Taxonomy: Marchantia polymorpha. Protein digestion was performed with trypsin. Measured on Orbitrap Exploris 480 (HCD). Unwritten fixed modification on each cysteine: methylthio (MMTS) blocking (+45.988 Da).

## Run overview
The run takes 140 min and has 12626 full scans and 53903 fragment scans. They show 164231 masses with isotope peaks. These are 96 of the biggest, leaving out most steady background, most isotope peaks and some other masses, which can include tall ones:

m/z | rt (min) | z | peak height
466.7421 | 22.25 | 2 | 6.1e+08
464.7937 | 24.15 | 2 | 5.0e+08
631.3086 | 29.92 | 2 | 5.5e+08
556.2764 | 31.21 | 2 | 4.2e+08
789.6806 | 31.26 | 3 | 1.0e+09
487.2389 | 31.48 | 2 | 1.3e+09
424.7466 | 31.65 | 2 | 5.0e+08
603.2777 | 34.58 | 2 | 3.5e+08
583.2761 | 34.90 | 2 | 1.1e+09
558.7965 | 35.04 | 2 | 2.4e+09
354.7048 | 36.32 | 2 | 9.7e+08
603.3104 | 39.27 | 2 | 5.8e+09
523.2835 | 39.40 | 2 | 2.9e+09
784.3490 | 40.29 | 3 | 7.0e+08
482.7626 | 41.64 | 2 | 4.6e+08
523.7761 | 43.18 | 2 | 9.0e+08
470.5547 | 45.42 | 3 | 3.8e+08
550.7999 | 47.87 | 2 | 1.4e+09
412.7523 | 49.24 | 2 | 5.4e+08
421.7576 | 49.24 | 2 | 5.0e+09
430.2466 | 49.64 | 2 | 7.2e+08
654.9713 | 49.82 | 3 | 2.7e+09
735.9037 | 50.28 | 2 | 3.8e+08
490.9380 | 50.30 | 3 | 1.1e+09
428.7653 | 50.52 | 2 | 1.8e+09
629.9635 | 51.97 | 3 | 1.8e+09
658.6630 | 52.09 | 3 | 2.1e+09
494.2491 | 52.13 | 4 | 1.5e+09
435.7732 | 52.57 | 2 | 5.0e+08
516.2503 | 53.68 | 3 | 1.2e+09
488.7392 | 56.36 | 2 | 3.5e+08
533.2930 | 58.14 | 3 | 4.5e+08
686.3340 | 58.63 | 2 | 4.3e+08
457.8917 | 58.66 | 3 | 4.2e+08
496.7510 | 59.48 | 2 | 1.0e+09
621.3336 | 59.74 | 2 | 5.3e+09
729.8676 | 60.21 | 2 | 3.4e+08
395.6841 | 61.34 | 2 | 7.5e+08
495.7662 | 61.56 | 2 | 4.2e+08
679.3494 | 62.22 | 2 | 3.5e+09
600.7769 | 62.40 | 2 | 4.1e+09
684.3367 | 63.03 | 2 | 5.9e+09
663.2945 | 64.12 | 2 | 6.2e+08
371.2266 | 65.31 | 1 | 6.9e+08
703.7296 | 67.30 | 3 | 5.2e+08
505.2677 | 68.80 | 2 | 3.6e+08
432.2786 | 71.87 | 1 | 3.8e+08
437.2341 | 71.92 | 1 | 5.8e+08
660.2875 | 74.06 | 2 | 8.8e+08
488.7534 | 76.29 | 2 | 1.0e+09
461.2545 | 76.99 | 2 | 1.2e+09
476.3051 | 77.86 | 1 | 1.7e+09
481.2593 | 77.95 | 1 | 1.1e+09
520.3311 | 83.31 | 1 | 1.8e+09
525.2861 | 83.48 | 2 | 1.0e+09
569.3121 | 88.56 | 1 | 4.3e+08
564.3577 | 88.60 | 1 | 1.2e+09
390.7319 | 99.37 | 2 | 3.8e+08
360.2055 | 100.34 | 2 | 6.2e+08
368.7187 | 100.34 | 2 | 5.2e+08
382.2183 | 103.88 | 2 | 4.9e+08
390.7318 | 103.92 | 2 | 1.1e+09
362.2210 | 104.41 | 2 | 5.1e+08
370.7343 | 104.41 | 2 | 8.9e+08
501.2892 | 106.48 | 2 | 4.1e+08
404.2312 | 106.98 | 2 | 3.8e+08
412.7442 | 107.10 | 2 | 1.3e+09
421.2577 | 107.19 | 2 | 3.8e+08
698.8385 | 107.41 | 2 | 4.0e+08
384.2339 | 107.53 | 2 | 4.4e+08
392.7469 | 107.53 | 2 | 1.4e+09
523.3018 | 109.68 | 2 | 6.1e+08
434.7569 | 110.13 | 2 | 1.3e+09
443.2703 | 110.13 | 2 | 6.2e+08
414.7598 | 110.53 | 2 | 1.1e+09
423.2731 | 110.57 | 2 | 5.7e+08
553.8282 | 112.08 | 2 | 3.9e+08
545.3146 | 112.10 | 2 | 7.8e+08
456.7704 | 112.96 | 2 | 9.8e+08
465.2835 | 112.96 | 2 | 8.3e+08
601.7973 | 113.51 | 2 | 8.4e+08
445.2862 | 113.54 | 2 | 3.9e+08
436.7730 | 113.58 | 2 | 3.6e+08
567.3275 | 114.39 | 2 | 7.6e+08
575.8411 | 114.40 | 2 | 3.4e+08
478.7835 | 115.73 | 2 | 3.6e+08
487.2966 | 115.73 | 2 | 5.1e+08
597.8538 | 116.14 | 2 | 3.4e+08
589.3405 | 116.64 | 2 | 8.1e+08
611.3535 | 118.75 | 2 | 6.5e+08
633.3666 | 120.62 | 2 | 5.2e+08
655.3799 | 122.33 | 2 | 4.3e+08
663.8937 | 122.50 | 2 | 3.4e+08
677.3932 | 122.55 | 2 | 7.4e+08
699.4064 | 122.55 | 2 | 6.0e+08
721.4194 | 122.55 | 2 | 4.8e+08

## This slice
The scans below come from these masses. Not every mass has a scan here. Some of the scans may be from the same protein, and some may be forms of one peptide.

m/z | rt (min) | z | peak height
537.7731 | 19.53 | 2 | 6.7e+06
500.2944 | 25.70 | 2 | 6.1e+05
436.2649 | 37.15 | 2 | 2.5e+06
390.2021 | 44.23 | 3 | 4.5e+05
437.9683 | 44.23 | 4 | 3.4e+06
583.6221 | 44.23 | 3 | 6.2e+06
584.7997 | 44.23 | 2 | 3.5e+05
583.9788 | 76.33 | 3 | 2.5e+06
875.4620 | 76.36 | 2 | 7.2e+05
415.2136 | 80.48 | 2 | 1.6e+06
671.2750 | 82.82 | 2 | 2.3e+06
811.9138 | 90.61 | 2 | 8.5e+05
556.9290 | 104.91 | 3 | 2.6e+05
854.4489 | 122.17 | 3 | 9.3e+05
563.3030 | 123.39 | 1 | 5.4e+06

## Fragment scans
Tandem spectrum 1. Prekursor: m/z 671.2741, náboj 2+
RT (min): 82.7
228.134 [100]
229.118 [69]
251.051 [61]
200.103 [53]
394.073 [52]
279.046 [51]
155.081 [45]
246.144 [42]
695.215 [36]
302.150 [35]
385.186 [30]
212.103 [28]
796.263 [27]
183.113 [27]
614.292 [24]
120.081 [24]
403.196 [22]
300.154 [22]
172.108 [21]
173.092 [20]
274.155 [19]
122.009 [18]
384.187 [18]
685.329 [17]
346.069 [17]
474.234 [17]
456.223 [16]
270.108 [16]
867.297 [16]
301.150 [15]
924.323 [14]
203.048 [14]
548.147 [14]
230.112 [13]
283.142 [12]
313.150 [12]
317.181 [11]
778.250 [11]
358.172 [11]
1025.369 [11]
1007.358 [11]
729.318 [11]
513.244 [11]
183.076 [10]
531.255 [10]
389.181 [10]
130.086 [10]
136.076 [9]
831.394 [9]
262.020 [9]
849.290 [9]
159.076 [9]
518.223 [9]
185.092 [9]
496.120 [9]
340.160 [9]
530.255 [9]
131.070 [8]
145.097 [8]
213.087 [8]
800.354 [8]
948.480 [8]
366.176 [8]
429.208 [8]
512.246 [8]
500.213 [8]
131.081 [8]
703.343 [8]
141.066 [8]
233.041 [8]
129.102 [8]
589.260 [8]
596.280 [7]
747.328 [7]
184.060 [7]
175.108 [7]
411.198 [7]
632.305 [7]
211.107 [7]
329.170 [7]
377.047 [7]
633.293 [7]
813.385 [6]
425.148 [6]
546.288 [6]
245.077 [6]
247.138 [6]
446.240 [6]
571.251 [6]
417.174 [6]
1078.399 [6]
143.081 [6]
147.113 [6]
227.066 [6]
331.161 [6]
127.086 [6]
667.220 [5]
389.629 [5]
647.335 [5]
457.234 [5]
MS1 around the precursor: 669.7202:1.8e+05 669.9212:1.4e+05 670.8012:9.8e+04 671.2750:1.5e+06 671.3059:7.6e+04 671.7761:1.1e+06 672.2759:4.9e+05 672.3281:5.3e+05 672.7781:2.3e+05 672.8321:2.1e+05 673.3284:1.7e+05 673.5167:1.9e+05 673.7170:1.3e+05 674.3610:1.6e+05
Leading candidate: CEDPGFTAGTAQV - near certain, 99%
Protein: Pyruvate dehydrogenase E1 component subunit alpha (AXG93_1052s1020, A0A176VU04)
Interpreted peaks:
* 120.081 = immonium F
* 122.009 = a1
* 212.103 = TAG-H2O internal
* 228.134 = y2-H2O
* 229.118 = y2-NH3
* 230.112 = TAG internal
* 246.144 = y2
* 251.051 = a2
* 270.108 = DPG internal
* 279.046 = b2
* 283.142 = TAQ-H2O internal
* 300.154 = y3-NH3
* 301.150 = TAQ internal
* 302.150 = PGF internal
* 317.181 = y3
* 331.161 = TAGT internal
* 358.172 = GTAQ internal
* 394.073 = b3
* 403.196 = PGFT internal
* 417.174 = DPGF internal
* 474.234 = PGFTA internal
* 531.255 = PGFTAG internal
* 546.288 = y6
* 548.147 = b5
* 647.335 = y7
* 667.220 = a6
* 695.215 = b6
* 778.250 = b7-H2O
* 796.263 = b7
* 849.290 = b8-H2O
* 867.297 = b8
* 924.323 = b9
* 948.480 = y10
* 1007.358 = b10-H2O
* 1025.369 = b10
* 1078.399 = b11-H2O

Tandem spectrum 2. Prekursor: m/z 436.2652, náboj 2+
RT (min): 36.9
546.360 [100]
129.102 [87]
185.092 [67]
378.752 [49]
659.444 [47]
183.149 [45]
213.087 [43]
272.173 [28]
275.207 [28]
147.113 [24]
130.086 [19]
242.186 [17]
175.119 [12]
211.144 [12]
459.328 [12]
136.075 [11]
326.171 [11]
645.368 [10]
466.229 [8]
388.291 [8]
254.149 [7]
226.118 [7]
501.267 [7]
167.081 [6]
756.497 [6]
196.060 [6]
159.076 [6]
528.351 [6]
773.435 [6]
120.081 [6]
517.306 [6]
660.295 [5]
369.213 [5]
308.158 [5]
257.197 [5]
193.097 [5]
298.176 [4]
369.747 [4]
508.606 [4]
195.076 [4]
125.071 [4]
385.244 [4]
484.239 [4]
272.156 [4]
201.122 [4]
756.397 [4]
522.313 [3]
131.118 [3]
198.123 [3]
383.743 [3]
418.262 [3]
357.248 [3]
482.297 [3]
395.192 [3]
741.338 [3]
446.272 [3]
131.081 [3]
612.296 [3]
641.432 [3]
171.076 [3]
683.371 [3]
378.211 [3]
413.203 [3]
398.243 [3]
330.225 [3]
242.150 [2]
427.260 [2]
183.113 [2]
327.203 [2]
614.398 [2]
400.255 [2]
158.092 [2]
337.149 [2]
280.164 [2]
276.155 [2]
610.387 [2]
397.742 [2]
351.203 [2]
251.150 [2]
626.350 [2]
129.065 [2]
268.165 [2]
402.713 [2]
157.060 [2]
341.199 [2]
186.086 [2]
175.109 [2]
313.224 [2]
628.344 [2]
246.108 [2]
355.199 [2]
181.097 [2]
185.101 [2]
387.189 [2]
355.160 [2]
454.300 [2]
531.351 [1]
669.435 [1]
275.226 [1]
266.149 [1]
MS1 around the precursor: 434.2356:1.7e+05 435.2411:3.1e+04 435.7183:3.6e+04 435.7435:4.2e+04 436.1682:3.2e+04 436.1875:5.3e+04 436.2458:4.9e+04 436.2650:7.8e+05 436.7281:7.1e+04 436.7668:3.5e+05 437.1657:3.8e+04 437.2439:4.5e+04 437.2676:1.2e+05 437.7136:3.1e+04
Leading candidate: DPISALKK - near certain, 99%
Protein: Pyruvate dehydrogenase E1 component subunit alpha (AXG93_1052s1020, A0A176VU04)
Interpreted peaks:
* 129.102 = y1-H2O
* 130.086 = y1-NH3
* 131.081 = SA-CO internal
* 147.113 = y1
* 159.076 = SA internal
* 183.113 = IS-H2O internal
* 183.149 = PI-CO internal
* 185.092 = a2
* 195.076 = b2-H2O
* 201.122 = IS internal
* 211.144 = PI internal
* 213.087 = b2
* 242.186 = LK internal
* 257.197 = y2-H2O
* 275.207 = y2
* 298.176 = a3
* 308.158 = b3-H2O
* 313.224 = ALK internal
* 326.171 = b3
* 330.225 = y6 2+
* 369.213 = PISA internal
* 369.747 = y7-H2O 2+
* 378.752 = y7 2+
* 385.244 = ISAL internal
* 388.291 = y3
* 395.192 = b4-H2O
* 400.255 = SALK internal
* 413.203 = b4
* 427.260 = precursor-H2O 2+
* 459.328 = y4
* 466.229 = b5-H2O
* 482.297 = PISAL internal
* 484.239 = b5
* 528.351 = y5-H2O
* 546.360 = y5
* 610.387 = PISALK internal
* 641.432 = y6-H2O
* 659.444 = y6
* 756.497 = y7

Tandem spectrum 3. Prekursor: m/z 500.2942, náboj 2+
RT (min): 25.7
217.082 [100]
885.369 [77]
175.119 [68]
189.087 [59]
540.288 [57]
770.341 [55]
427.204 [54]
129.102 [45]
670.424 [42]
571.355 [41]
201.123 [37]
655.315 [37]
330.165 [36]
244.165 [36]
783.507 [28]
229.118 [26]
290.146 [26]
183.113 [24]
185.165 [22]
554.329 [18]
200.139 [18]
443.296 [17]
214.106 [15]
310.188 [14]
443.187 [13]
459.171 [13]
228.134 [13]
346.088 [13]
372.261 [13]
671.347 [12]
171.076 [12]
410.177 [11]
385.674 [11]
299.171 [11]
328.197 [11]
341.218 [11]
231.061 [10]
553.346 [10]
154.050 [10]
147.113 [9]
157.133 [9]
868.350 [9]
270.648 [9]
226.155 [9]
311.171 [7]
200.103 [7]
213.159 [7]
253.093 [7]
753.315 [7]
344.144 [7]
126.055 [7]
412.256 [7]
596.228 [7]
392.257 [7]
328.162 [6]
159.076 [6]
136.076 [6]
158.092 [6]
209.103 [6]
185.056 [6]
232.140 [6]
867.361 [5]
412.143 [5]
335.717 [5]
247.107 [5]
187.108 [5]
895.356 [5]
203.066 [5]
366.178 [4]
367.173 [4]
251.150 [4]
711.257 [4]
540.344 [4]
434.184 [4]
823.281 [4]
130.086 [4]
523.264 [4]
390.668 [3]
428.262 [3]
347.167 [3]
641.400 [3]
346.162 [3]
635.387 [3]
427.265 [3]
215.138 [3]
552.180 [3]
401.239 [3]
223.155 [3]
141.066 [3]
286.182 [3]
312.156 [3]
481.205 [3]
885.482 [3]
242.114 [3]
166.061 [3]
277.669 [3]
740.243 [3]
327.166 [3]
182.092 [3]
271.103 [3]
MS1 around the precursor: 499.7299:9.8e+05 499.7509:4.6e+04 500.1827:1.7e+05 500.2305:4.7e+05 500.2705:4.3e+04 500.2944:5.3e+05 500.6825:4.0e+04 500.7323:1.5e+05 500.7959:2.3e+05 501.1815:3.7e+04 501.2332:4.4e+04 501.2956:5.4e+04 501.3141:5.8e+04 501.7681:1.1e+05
Leading candidate: SELVQAKPK - near certain, 99%
Protein: Pyruvate dehydrogenase E1 component subunit alpha (AXG93_1052s1020, A0A176VU04)
Interpreted peaks:
* 129.102 = y1-H2O
* 130.086 = y1-NH3
* 147.113 = y1
* 189.087 = a2
* 217.082 = b2
* 226.155 = y2-H2O
* 244.165 = y2
* 277.669 = y5-NH3 2+
* 286.182 = y5 2+
* 299.171 = VQA internal
* 312.156 = b3-H2O
* 328.197 = QAK internal
* 330.165 = b3
* 335.717 = y6 2+
* 341.218 = LVQ internal
* 372.261 = y3
* 392.257 = y7 2+
* 412.256 = LVQA internal
* 427.265 = VQAK internal
* 443.296 = y4
* 554.329 = y5-NH3
* 571.355 = y5
* 670.424 = y6
* 783.507 = y7

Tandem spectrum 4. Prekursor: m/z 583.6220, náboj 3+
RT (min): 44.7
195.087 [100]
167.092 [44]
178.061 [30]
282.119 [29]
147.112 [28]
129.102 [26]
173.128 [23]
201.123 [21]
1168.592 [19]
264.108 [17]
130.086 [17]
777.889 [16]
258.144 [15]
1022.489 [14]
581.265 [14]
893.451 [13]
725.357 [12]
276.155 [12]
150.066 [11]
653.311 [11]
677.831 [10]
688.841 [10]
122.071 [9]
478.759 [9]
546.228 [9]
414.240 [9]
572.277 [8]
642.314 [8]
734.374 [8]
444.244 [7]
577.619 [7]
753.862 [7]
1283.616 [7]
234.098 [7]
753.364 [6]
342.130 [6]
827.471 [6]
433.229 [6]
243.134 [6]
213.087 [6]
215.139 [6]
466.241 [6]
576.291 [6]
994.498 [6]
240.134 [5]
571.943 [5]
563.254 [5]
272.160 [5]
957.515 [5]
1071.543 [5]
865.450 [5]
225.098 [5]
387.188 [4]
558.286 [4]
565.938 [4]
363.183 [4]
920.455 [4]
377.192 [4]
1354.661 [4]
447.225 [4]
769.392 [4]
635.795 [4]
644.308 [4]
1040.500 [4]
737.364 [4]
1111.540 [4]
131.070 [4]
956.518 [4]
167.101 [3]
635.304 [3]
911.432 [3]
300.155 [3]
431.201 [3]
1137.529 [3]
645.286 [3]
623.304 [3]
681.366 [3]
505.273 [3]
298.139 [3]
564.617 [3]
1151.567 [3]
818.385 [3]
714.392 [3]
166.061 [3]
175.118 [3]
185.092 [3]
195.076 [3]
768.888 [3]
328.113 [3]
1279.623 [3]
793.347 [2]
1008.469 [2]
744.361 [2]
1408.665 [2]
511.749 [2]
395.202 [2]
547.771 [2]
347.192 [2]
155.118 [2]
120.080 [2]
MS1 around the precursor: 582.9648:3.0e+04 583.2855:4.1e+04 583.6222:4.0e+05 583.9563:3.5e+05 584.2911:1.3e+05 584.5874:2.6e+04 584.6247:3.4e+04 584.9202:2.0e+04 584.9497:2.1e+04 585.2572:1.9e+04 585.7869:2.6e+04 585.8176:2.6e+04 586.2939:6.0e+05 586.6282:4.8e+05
Leading candidate: GHSLADPDELRNPAEK - near certain, 99%
Protein: Pyruvate dehydrogenase E1 component subunit alpha (AXG93_1052s1020, A0A176VU04)
Interpreted peaks:
* 129.102 = y1-H2O
* 130.086 = y1-NH3
* 147.112 = y1
* 167.092 = a2
* 173.128 = SL-CO internal
* 185.092 = DP-CO internal
* 195.087 = b2
* 201.123 = SL internal
* 213.087 = DP internal
* 215.139 = EL-CO internal
* 225.098 = HS internal
* 243.134 = EL internal
* 258.144 = y2-H2O
* 264.108 = b3-H2O
* 272.160 = SLA internal
* 276.155 = y2
* 282.119 = b3
* 298.139 = PAE internal
* 300.155 = LAD internal
* 328.113 = DPD internal
* 342.130 = PDE internal
* 347.192 = y3
* 377.192 = b4-H2O
* 387.188 = SLAD internal
* 395.202 = b4
* 414.240 = y7 2+
* 444.244 = y4
* 466.241 = b5
* 478.759 = y8 2+
* 558.286 = y5
* 563.254 = b6-H2O
* 564.617 = y15 3+
* 576.291 = y10-NH3 2+
* 577.619 = precursor-H2O 3+
* 581.265 = b6
* 642.314 = y11 2+
* 644.308 = b12-H2O 2+
* 653.311 = b12 2+
* 677.831 = y12 2+
* 714.392 = y6
* 725.357 = PDELRN internal
* 734.374 = y13 2+
* 768.888 = y14-H2O 2+
* 769.392 = y14-H2O 2+ 13C
* 777.889 = y14 2+
* 793.347 = b8
* 827.471 = y7
* 956.518 = y8
* 1071.543 = y9
* 1151.567 = y10-NH3
* 1168.592 = y10
* 1283.616 = y11
* 1354.661 = y12

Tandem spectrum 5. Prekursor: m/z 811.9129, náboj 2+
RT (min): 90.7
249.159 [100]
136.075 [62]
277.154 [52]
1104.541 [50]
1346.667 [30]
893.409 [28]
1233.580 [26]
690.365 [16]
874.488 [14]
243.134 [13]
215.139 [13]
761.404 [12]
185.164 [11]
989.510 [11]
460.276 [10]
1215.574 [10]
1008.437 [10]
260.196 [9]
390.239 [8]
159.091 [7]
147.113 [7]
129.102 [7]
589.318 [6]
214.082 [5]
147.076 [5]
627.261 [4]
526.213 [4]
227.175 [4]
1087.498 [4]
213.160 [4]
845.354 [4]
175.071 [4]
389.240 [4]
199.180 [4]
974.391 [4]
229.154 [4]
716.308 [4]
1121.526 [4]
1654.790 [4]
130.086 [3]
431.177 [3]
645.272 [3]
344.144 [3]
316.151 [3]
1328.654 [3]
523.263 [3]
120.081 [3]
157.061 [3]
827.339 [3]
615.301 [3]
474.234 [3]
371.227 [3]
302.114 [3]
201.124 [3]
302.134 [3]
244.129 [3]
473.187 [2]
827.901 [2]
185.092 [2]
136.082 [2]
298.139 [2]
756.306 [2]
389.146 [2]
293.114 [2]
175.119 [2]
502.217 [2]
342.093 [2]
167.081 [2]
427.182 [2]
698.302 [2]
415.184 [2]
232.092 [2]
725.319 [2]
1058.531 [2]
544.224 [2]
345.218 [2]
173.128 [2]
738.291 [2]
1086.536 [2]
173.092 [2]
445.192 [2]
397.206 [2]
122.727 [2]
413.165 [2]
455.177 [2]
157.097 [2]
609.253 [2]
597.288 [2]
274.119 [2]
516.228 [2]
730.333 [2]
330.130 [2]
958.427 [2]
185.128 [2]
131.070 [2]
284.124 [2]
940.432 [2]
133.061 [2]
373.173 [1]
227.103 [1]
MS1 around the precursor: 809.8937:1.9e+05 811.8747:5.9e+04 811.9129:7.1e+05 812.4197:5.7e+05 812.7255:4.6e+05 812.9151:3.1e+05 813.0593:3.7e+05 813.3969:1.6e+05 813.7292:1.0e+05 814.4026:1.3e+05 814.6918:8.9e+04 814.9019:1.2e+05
Leading candidate: YILEN[Deamidated]DLATEAELK - near certain, 99%
Protein: Pyruvate dehydrogenase E1 component subunit alpha (AXG93_1052s1020, A0A176VU04)
Interpreted peaks:
* 129.102 = y1-H2O
* 130.086 = y1-NH3
* 136.075 = immonium Y
* 147.113 = y1
* 173.092 = AT internal
* 185.128 = LA internal
* 199.180 = IL-CO internal
* 215.139 = LE-CO internal
* 227.175 = IL internal
* 243.134 = LE internal
* 249.159 = a2
* 260.196 = y2
* 277.154 = b2
* 284.124 = ATE-H2O internal
* 302.134 = ATE internal
* 330.130 = EAE internal
* 344.144 = N[Deamidated]DL internal
* 371.227 = y3-H2O
* 373.173 = ATEA internal
* 389.240 = y3
* 390.239 = b3
* 415.184 = N[Deamidated]DLA internal
* 431.177 = TEAE internal
* 460.276 = y4
* 473.187 = LEN[Deamidated]D internal
* 589.318 = y5
* 690.365 = y6
* 761.404 = y7
* 874.488 = y8
* 989.510 = y9
* 1086.536 = y10-H2O
* 1104.541 = y10
* 1215.574 = y11-H2O
* 1233.580 = y11
* 1328.654 = y12-H2O
* 1346.667 = y12

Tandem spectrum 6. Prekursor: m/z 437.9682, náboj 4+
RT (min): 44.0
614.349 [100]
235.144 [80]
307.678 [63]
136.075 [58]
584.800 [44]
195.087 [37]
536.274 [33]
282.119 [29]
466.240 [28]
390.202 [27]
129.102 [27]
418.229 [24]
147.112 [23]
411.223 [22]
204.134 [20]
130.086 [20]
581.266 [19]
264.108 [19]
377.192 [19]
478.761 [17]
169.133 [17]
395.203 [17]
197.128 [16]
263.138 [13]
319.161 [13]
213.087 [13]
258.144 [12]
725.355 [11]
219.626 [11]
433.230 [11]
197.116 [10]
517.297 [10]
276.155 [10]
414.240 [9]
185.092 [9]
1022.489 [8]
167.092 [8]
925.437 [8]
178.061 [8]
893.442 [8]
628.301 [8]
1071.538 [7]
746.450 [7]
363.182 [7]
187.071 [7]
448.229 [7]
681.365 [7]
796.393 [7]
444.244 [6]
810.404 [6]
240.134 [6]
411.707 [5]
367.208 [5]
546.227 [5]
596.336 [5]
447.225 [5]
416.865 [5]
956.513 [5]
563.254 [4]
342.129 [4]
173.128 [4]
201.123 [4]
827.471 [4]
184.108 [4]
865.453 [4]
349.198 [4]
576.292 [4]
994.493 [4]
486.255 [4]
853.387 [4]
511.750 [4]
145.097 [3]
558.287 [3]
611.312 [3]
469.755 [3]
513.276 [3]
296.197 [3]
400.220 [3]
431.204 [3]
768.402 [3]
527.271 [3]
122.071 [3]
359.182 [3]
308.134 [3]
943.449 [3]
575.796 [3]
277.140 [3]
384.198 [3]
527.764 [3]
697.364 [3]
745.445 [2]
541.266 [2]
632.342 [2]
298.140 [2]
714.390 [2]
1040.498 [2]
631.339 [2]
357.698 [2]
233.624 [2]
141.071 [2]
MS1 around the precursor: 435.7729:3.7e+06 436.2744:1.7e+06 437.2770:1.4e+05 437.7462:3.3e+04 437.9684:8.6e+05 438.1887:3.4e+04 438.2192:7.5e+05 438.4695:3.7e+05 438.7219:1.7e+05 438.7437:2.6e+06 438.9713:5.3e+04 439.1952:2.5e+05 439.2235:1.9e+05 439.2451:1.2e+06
The same neutral mass as scan 4, in a different charge state. Recurring here: that scan's y4, y5, y6, y7, y7 2+, y8, y8 2+ and y9.
Leading candidate: GHSLADPDELRNPAEK - near certain, 99%
Protein: Pyruvate dehydrogenase E1 component subunit alpha (AXG93_1052s1020, A0A176VU04)
Interpreted peaks:
* 129.102 = y1-H2O
* 130.086 = y1-NH3
* 147.112 = y1
* 167.092 = a2
* 195.087 = b2
* 233.624 = b5 2+
* 258.144 = y2-H2O
* 264.108 = b3-H2O
* 276.155 = y2
* 282.119 = b3
* 298.140 = PAE internal
* 342.129 = PDE internal
* 357.698 = y6 2+
* 367.208 = a4
* 377.192 = b4-H2O
* 390.202 = y10 3+
* 395.203 = b4
* 414.240 = y7 2+
* 444.244 = y4
* 448.229 = b5-H2O
* 466.240 = b5
* 469.755 = y8-H2O 2+
* 478.761 = y8 2+
* 513.276 = ELRN internal
* 527.271 = y9-H2O 2+
* 527.764 = y9-NH3 2+
* 536.274 = y9 2+
* 541.266 = y5-NH3
* 558.287 = y5
* 563.254 = b6-H2O
* 575.796 = y10-H2O 2+
* 576.292 = y10-NH3 2+
* 581.266 = b6
* 584.800 = y10 2+
* 611.312 = PDELR internal
* 697.364 = y6-NH3
* 714.390 = y6
* 725.355 = PDELRN internal
* 827.471 = y7
* 956.513 = y8
* 1071.538 = y9

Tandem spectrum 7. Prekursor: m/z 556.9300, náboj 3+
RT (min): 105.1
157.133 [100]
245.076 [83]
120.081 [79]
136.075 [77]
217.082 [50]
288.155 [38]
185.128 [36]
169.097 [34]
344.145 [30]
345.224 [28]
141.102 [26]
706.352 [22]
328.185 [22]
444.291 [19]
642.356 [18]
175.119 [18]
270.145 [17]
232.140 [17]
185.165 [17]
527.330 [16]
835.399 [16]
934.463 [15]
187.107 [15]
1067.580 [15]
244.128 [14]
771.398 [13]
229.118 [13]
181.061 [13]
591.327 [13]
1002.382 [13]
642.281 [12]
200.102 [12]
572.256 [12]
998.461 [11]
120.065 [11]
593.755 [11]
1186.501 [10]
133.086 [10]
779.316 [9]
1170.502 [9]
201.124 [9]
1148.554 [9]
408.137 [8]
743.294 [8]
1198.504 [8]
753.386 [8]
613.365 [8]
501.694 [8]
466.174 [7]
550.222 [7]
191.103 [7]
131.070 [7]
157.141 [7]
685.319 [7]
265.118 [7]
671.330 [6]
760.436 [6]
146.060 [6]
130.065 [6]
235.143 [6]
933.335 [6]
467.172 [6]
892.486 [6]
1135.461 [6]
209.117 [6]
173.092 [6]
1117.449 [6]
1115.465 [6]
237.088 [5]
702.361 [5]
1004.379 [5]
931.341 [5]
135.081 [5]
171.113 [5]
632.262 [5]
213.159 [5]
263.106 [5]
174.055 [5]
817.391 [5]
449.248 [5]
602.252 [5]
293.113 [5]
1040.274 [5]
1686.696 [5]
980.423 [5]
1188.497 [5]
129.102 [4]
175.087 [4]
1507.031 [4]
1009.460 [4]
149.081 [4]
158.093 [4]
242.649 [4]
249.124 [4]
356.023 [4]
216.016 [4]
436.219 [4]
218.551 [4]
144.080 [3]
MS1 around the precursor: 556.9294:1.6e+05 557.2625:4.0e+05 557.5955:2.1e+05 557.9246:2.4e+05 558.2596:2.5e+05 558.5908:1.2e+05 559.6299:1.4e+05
Leading candidate: DEVLDVYEDM[Oxidation]VLGR - near certain, 99%
Protein: Pyruvate dehydrogenase E1 component subunit alpha (AXG93_1052s1020, A0A176VU04)
Interpreted peaks:
* 136.075 = immonium Y
* 158.093 = y1-NH3
* 175.119 = y1
* 217.082 = a2
* 232.140 = y2
* 245.076 = b2
* 328.185 = VLD internal
* 344.145 = b3
* 345.224 = y3
* 408.137 = YED internal
* 444.291 = y4
* 527.330 = y5-CH4SO
* 572.256 = b5
* 591.327 = y5
* 642.356 = y6-CH4SO
* 671.330 = b6
* 706.352 = y6
* 771.398 = y7-CH4SO
* 817.391 = y7-H2O
* 835.399 = y7
* 934.463 = y8-CH4SO
* 998.461 = y8
* 1148.554 = y10-CH4SO

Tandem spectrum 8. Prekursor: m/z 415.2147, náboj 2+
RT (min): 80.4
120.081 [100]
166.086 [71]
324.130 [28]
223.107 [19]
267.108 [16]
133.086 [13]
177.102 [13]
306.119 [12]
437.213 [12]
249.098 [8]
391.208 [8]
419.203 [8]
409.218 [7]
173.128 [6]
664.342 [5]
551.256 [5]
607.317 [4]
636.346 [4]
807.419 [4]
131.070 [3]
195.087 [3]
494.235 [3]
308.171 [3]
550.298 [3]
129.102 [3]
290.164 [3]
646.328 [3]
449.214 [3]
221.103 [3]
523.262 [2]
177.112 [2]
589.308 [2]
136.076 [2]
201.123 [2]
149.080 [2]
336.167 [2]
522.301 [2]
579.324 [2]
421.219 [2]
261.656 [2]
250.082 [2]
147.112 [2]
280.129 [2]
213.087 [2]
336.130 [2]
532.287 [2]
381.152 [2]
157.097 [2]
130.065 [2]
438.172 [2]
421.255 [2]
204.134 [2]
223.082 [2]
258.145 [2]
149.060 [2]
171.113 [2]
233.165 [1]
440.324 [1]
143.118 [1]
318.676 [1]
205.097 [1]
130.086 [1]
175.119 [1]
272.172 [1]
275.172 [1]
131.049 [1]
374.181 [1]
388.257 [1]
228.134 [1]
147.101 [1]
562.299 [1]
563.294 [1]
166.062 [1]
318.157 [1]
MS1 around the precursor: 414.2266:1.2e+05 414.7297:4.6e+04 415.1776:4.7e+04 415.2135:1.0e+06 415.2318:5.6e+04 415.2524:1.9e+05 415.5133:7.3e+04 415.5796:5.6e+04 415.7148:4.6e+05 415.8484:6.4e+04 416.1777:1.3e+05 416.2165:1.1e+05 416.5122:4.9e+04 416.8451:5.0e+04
Leading candidate: EHGLLGGF - near certain, 99%
Protein: Pyruvate dehydrogenase E1 component subunit alpha (AXG93_1052s1020, A0A176VU04)
Interpreted peaks:
* 120.081 = immonium F
* 143.118 = GL-CO internal
* 166.086 = y1
* 171.113 = GL internal
* 195.087 = HG internal
* 205.097 = y2-H2O
* 223.107 = y2
* 228.134 = LGG internal
* 249.098 = b2-H2O
* 267.108 = b2
* 280.129 = y3
* 306.119 = b3-H2O
* 308.171 = HGL internal
* 324.130 = b3
* 409.218 = a4
* 419.203 = b4-H2O
* 421.255 = HGLL internal
* 437.213 = b4
* 522.301 = a5
* 532.287 = b5-H2O
* 550.298 = b5
* 579.324 = a6
* 589.308 = b6-H2O
* 607.317 = b6
* 636.346 = a7
* 646.328 = b7-H2O
* 664.342 = b7

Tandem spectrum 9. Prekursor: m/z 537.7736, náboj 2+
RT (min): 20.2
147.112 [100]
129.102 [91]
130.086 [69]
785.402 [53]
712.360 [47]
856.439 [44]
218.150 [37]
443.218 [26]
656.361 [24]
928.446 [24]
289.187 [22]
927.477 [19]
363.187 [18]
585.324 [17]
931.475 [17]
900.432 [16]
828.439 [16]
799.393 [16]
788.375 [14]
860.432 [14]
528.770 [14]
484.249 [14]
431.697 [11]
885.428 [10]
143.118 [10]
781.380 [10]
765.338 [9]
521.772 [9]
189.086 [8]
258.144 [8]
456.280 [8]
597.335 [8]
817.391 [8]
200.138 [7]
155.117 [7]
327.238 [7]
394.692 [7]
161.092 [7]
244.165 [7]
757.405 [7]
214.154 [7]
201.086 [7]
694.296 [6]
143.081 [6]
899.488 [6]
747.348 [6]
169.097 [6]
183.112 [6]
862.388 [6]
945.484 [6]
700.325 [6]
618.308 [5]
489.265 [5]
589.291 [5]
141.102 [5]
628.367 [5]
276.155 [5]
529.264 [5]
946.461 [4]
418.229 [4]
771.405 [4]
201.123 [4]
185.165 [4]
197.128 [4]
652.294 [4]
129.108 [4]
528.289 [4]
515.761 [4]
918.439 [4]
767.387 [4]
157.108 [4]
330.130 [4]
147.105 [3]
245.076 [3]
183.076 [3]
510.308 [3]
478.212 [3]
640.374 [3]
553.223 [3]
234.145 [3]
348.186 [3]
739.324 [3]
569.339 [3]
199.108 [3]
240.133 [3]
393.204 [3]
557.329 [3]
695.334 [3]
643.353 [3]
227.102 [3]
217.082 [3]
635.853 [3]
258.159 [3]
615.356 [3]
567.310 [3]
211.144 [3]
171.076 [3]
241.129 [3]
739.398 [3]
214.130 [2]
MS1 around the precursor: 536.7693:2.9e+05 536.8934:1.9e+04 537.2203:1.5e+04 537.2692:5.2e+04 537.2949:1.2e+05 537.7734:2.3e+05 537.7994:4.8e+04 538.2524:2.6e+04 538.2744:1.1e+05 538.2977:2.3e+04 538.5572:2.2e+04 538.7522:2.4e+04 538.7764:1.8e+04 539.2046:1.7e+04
Leading candidate: RTPELDSEK - near certain, 99%
Protein: UVR domain-containing protein (AXG93_1040s1440, A0A176VF56)
Interpreted peaks:
* 129.102 = y1-H2O
* 130.086 = y1-NH3
* 147.112 = y1
* 241.129 = b2-NH3
* 258.144 = y2-H2O
* 258.159 = b2
* 276.155 = y2
* 363.187 = y3
* 478.212 = y4
* 484.249 = b4
* 528.770 = precursor-H2O 2+
* 529.264 = precursor-NH3 2+
* 569.339 = a5
* 597.335 = b5
* 695.334 = b6-NH3
* 712.360 = b6
* 781.380 = b7-H2O
* 799.393 = b7
* 817.391 = y7
* 900.432 = y8-H2O
* 918.439 = y8

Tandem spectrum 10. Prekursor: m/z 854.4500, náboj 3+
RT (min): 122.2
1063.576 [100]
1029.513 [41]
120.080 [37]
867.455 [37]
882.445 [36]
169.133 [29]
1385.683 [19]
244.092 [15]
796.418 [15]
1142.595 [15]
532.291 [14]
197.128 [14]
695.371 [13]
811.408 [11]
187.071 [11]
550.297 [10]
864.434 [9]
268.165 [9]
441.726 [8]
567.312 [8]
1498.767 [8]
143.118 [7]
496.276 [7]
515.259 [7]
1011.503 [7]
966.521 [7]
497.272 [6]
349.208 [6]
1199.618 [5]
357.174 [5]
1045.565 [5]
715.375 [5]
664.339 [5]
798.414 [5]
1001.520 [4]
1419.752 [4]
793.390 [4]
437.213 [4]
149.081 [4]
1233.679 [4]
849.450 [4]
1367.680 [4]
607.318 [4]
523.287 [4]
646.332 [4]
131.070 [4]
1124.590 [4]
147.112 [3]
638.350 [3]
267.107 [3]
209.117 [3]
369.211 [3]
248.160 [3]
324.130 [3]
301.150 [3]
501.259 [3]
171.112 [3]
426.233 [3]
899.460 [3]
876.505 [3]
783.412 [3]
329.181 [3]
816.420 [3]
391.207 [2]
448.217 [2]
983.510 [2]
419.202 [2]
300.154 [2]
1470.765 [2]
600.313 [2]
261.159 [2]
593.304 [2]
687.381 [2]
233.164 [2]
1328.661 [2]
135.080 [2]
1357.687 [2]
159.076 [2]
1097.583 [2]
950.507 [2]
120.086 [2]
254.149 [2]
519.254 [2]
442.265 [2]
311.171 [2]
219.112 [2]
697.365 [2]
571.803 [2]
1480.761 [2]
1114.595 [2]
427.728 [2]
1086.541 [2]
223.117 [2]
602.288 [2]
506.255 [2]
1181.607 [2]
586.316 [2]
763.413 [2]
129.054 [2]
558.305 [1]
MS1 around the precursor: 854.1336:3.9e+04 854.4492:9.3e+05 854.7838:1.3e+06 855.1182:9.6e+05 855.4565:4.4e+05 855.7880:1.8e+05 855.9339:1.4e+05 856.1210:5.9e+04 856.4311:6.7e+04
Compared with scan 8, the neutral mass is about 1731.91 Da heavier. Recurring here: that scan's b2, b3, b4, b5, b6 and b7.
Leading candidate: EHGLLGGFAFIGEGIPVATGAAFTTK - near certain, 99%
Protein: Pyruvate dehydrogenase E1 component subunit alpha (AXG93_1052s1020, A0A176VU04)
Interpreted peaks:
* 120.080 = immonium F
* 143.118 = GL-CO internal
* 147.112 = y1
* 159.076 = TG internal
* 169.133 = PV-CO internal
* 171.112 = GL internal
* 187.071 = GE internal
* 197.128 = PV internal
* 219.112 = b4 2+
* 233.164 = FI-CO internal
* 244.092 = GEG internal
* 248.160 = y2
* 261.159 = FI internal
* 267.107 = b2
* 268.165 = GIP internal
* 300.154 = IGE internal
* 301.150 = ATGA internal
* 324.130 = b3
* 329.181 = VATG internal
* 349.208 = y3
* 357.174 = IGEG internal
* 369.211 = PVAT internal
* 419.202 = b4-H2O
* 426.233 = PVATG internal
* 437.213 = b4
* 441.726 = b9 2+
* 496.276 = y4
* 497.272 = PVATGA internal
* 506.255 = b10-H2O 2+
* 515.259 = b10 2+
* 523.287 = y11-H2O 2+
* 532.291 = y11 2+
* 550.297 = b5
* 567.312 = y5
* 571.803 = b11 2+
* 600.313 = b12 2+
* 607.318 = b6
* 638.350 = y6
* 646.332 = b7-H2O
* 664.339 = b7
* 695.371 = y7
* 783.412 = a8
* 793.390 = b8-H2O
* 796.418 = y8
* 798.414 = b16 2+
* 811.408 = b8
* 849.450 = y9-H2O
* 864.434 = b9-H2O
* 867.455 = y9
* 882.445 = b9
* 966.521 = y10
* 1001.520 = a10
* 1011.503 = b10-H2O
* 1029.513 = b10
* 1045.565 = y11-H2O
* 1063.576 = y11
* 1114.595 = a11
* 1124.590 = b11-H2O
* 1142.595 = b11
* 1181.607 = b12-H2O
* 1199.618 = b12
* 1233.679 = y13
* 1328.661 = b13
* 1357.687 = a14
* 1367.680 = b14-H2O
* 1385.683 = b14
* 1419.752 = y15
* 1470.765 = a15
* 1480.761 = b15-H2O
* 1498.767 = b15

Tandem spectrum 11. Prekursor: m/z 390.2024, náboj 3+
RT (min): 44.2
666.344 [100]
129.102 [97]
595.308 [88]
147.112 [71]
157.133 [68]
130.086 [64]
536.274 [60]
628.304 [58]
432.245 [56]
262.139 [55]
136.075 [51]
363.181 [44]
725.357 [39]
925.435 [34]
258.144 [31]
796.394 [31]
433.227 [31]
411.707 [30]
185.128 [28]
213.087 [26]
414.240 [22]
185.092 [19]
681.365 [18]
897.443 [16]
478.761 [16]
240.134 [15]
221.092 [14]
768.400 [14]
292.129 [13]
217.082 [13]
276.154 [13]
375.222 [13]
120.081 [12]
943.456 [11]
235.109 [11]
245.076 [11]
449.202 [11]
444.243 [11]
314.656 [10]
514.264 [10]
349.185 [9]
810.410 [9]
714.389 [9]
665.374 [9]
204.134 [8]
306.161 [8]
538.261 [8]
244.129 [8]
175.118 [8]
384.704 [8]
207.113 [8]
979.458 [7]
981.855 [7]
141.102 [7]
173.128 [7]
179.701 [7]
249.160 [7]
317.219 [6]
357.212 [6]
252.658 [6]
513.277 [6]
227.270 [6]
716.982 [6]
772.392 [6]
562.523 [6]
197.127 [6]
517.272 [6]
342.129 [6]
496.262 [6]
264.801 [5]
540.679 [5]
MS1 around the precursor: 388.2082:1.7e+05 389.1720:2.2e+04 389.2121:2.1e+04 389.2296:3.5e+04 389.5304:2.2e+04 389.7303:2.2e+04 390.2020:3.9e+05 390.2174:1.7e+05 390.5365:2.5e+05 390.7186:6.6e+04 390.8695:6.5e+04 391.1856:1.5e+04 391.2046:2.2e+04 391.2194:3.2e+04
Compared with scan 6, the neutral mass is about 580.26 Da lighter. The two peak together, so the shorter may have broken off the longer in the ion source. Recurring here: that scan's y1, y2, y4, y6, y7 2+, y8 2+ and y9 2+.
Leading candidate: PDELRNPAEK - near certain, 99%
Protein: Pyruvate dehydrogenase E1 component subunit alpha (AXG93_1052s1020, A0A176VU04)
Interpreted peaks:
* 129.102 = y1-H2O
* 130.086 = y1-NH3
* 147.112 = y1
* 185.092 = a2
* 213.087 = b2
* 258.144 = y2-H2O
* 276.154 = y2
* 306.161 = b5 2+
* 342.129 = b3
* 349.185 = y6-NH3 2+
* 363.181 = b6 2+
* 411.707 = b7 2+
* 414.240 = y7 2+
* 444.243 = y4
* 478.761 = y8 2+
* 513.277 = ELRN internal
* 514.264 = DELR internal
* 536.274 = y9 2+
* 714.389 = y6
* 725.357 = b6

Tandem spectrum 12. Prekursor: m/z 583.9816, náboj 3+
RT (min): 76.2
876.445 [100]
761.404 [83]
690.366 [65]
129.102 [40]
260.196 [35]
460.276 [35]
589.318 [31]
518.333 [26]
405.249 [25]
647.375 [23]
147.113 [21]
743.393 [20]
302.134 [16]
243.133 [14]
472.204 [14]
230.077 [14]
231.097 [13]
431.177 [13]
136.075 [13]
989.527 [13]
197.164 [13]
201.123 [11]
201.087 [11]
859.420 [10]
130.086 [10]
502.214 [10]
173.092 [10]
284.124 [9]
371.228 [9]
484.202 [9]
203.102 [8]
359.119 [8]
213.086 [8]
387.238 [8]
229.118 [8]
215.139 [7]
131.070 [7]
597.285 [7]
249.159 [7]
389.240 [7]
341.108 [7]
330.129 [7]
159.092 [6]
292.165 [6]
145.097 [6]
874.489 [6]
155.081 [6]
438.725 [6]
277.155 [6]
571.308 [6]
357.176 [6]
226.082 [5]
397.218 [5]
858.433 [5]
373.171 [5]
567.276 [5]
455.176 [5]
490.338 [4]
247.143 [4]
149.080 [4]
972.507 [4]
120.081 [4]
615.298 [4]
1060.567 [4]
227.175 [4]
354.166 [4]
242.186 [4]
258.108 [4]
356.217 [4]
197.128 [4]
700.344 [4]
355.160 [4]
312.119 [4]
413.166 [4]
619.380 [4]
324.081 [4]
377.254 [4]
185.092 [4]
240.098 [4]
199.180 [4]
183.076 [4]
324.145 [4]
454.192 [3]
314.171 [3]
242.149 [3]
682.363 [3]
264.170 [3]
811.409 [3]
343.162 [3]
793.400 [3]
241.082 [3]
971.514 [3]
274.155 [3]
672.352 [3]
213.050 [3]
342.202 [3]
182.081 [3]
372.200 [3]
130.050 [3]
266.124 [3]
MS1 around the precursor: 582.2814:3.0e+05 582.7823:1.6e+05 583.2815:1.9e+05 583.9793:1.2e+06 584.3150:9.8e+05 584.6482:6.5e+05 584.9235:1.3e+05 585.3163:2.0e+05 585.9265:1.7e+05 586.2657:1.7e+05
Compared with scan 5, the neutral mass is about 127.11 Da heavier. Recurring here: that scan's y1, y2, y3, y4, y5, y6, y7 and y8.
Leading candidate: KYILENDLATEAELK - near certain, 99%
Protein: Pyruvate dehydrogenase E1 component subunit alpha (AXG93_1052s1020, A0A176VU04)
Interpreted peaks:
* 129.102 = y1-H2O
* 130.086 = y1-NH3
* 136.075 = immonium Y
* 145.097 = AT-CO internal
* 147.113 = y1
* 155.081 = AT-H2O internal
* 173.092 = AT internal
* 183.076 = EA-H2O internal
* 199.180 = IL-CO internal
* 201.087 = EA internal
* 201.123 = DL-CO internal
* 203.102 = TE-CO internal
* 213.086 = TE-H2O internal
* 215.139 = LE-CO internal
* 227.175 = IL internal
* 229.118 = DL internal
* 230.077 = ND internal
* 231.097 = TE internal
* 242.186 = y2-H2O
* 243.133 = LE internal
* 249.159 = YI-CO internal
* 260.196 = y2
* 264.170 = a2
* 274.155 = b2-H2O
* 277.155 = YI internal
* 284.124 = ATE-H2O internal
* 292.165 = b2
* 302.134 = ATE internal
* 312.119 = EAE-H2O internal
* 314.171 = AEL internal
* 330.129 = EAE internal
* 341.108 = END-H2O internal
* 343.162 = NDL internal
* 356.217 = ILE internal
* 357.176 = LEN internal
* 359.119 = END internal
* 371.228 = y3-H2O
* 372.200 = y7-H2O 2+
* 373.171 = ATEA internal
* 377.254 = a3
* 387.238 = b3-H2O
* 389.240 = y3
* 405.249 = b3
* 431.177 = TEAE internal
* 438.725 = b7 2+
* 460.276 = y4
* 472.204 = LEND internal
* 490.338 = a4
* 518.333 = b4
* 571.308 = y5-H2O
* 589.318 = y5
* 619.380 = a5
* 647.375 = b5
* 672.352 = y6-H2O
* 690.366 = y6
* 743.393 = y7-H2O
* 761.404 = y7
* 858.433 = b7-H2O
* 859.420 = b7-NH3
* 874.489 = y8
* 876.445 = b7
* 971.514 = b8-H2O
* 972.507 = b8-NH3
* 989.527 = b8
* 1060.567 = b9

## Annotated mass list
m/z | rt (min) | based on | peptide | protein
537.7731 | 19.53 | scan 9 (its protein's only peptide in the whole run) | RTPELDSEK | UVR domain-containing protein (A0A176VF56) (rests on one peptide)
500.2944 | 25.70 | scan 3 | SELVQAKPK | Pyruvate dehydrogenase E1 component subunit alpha (A0A176VU04)
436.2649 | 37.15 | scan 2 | DPISALKK | Pyruvate dehydrogenase E1 component subunit alpha (A0A176VU04)
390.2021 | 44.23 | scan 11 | PDELRNPAEK | Pyruvate dehydrogenase E1 component subunit alpha (A0A176VU04)
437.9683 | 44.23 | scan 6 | GHSLADPDELRNPAEK | Pyruvate dehydrogenase E1 component subunit alpha (A0A176VU04)
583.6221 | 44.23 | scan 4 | GHSLADPDELRNPAEK | Pyruvate dehydrogenase E1 component subunit alpha (A0A176VU04)
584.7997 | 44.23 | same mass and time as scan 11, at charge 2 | PDELRNPAEK | Pyruvate dehydrogenase E1 component subunit alpha (A0A176VU04)
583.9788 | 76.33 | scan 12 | KYILENDLATEAELK | Pyruvate dehydrogenase E1 component subunit alpha (A0A176VU04)
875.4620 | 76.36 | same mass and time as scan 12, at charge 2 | KYILENDLATEAELK | Pyruvate dehydrogenase E1 component subunit alpha (A0A176VU04)
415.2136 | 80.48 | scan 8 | EHGLLGGF | Pyruvate dehydrogenase E1 component subunit alpha (A0A176VU04)
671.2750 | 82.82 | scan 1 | CEDPGFTAGTAQV | Pyruvate dehydrogenase E1 component subunit alpha (A0A176VU04)
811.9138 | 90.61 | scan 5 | YILEN[Deamidated]DLATEAELK | Pyruvate dehydrogenase E1 component subunit alpha (A0A176VU04)
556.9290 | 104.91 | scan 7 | DEVLDVYEDM[Oxidation]VLGR | Pyruvate dehydrogenase E1 component subunit alpha (A0A176VU04)
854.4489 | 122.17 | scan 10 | EHGLLGGFAFIGEGIPVATGAAFTTK | Pyruvate dehydrogenase E1 component subunit alpha (A0A176VU04)
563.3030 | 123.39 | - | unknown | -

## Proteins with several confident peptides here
- Scans 1, 2, 3, 4, 5, 6, 7, 8, 10, 11 and 12: 10 peptides of Pyruvate dehydrogenase E1 component subunit alpha (AXG93_1052s1020, A0A176VU04). These scans cover residues 69-77, 88-101, 188-213, 331-346, 353-374 and 423-435 of its 435 residues.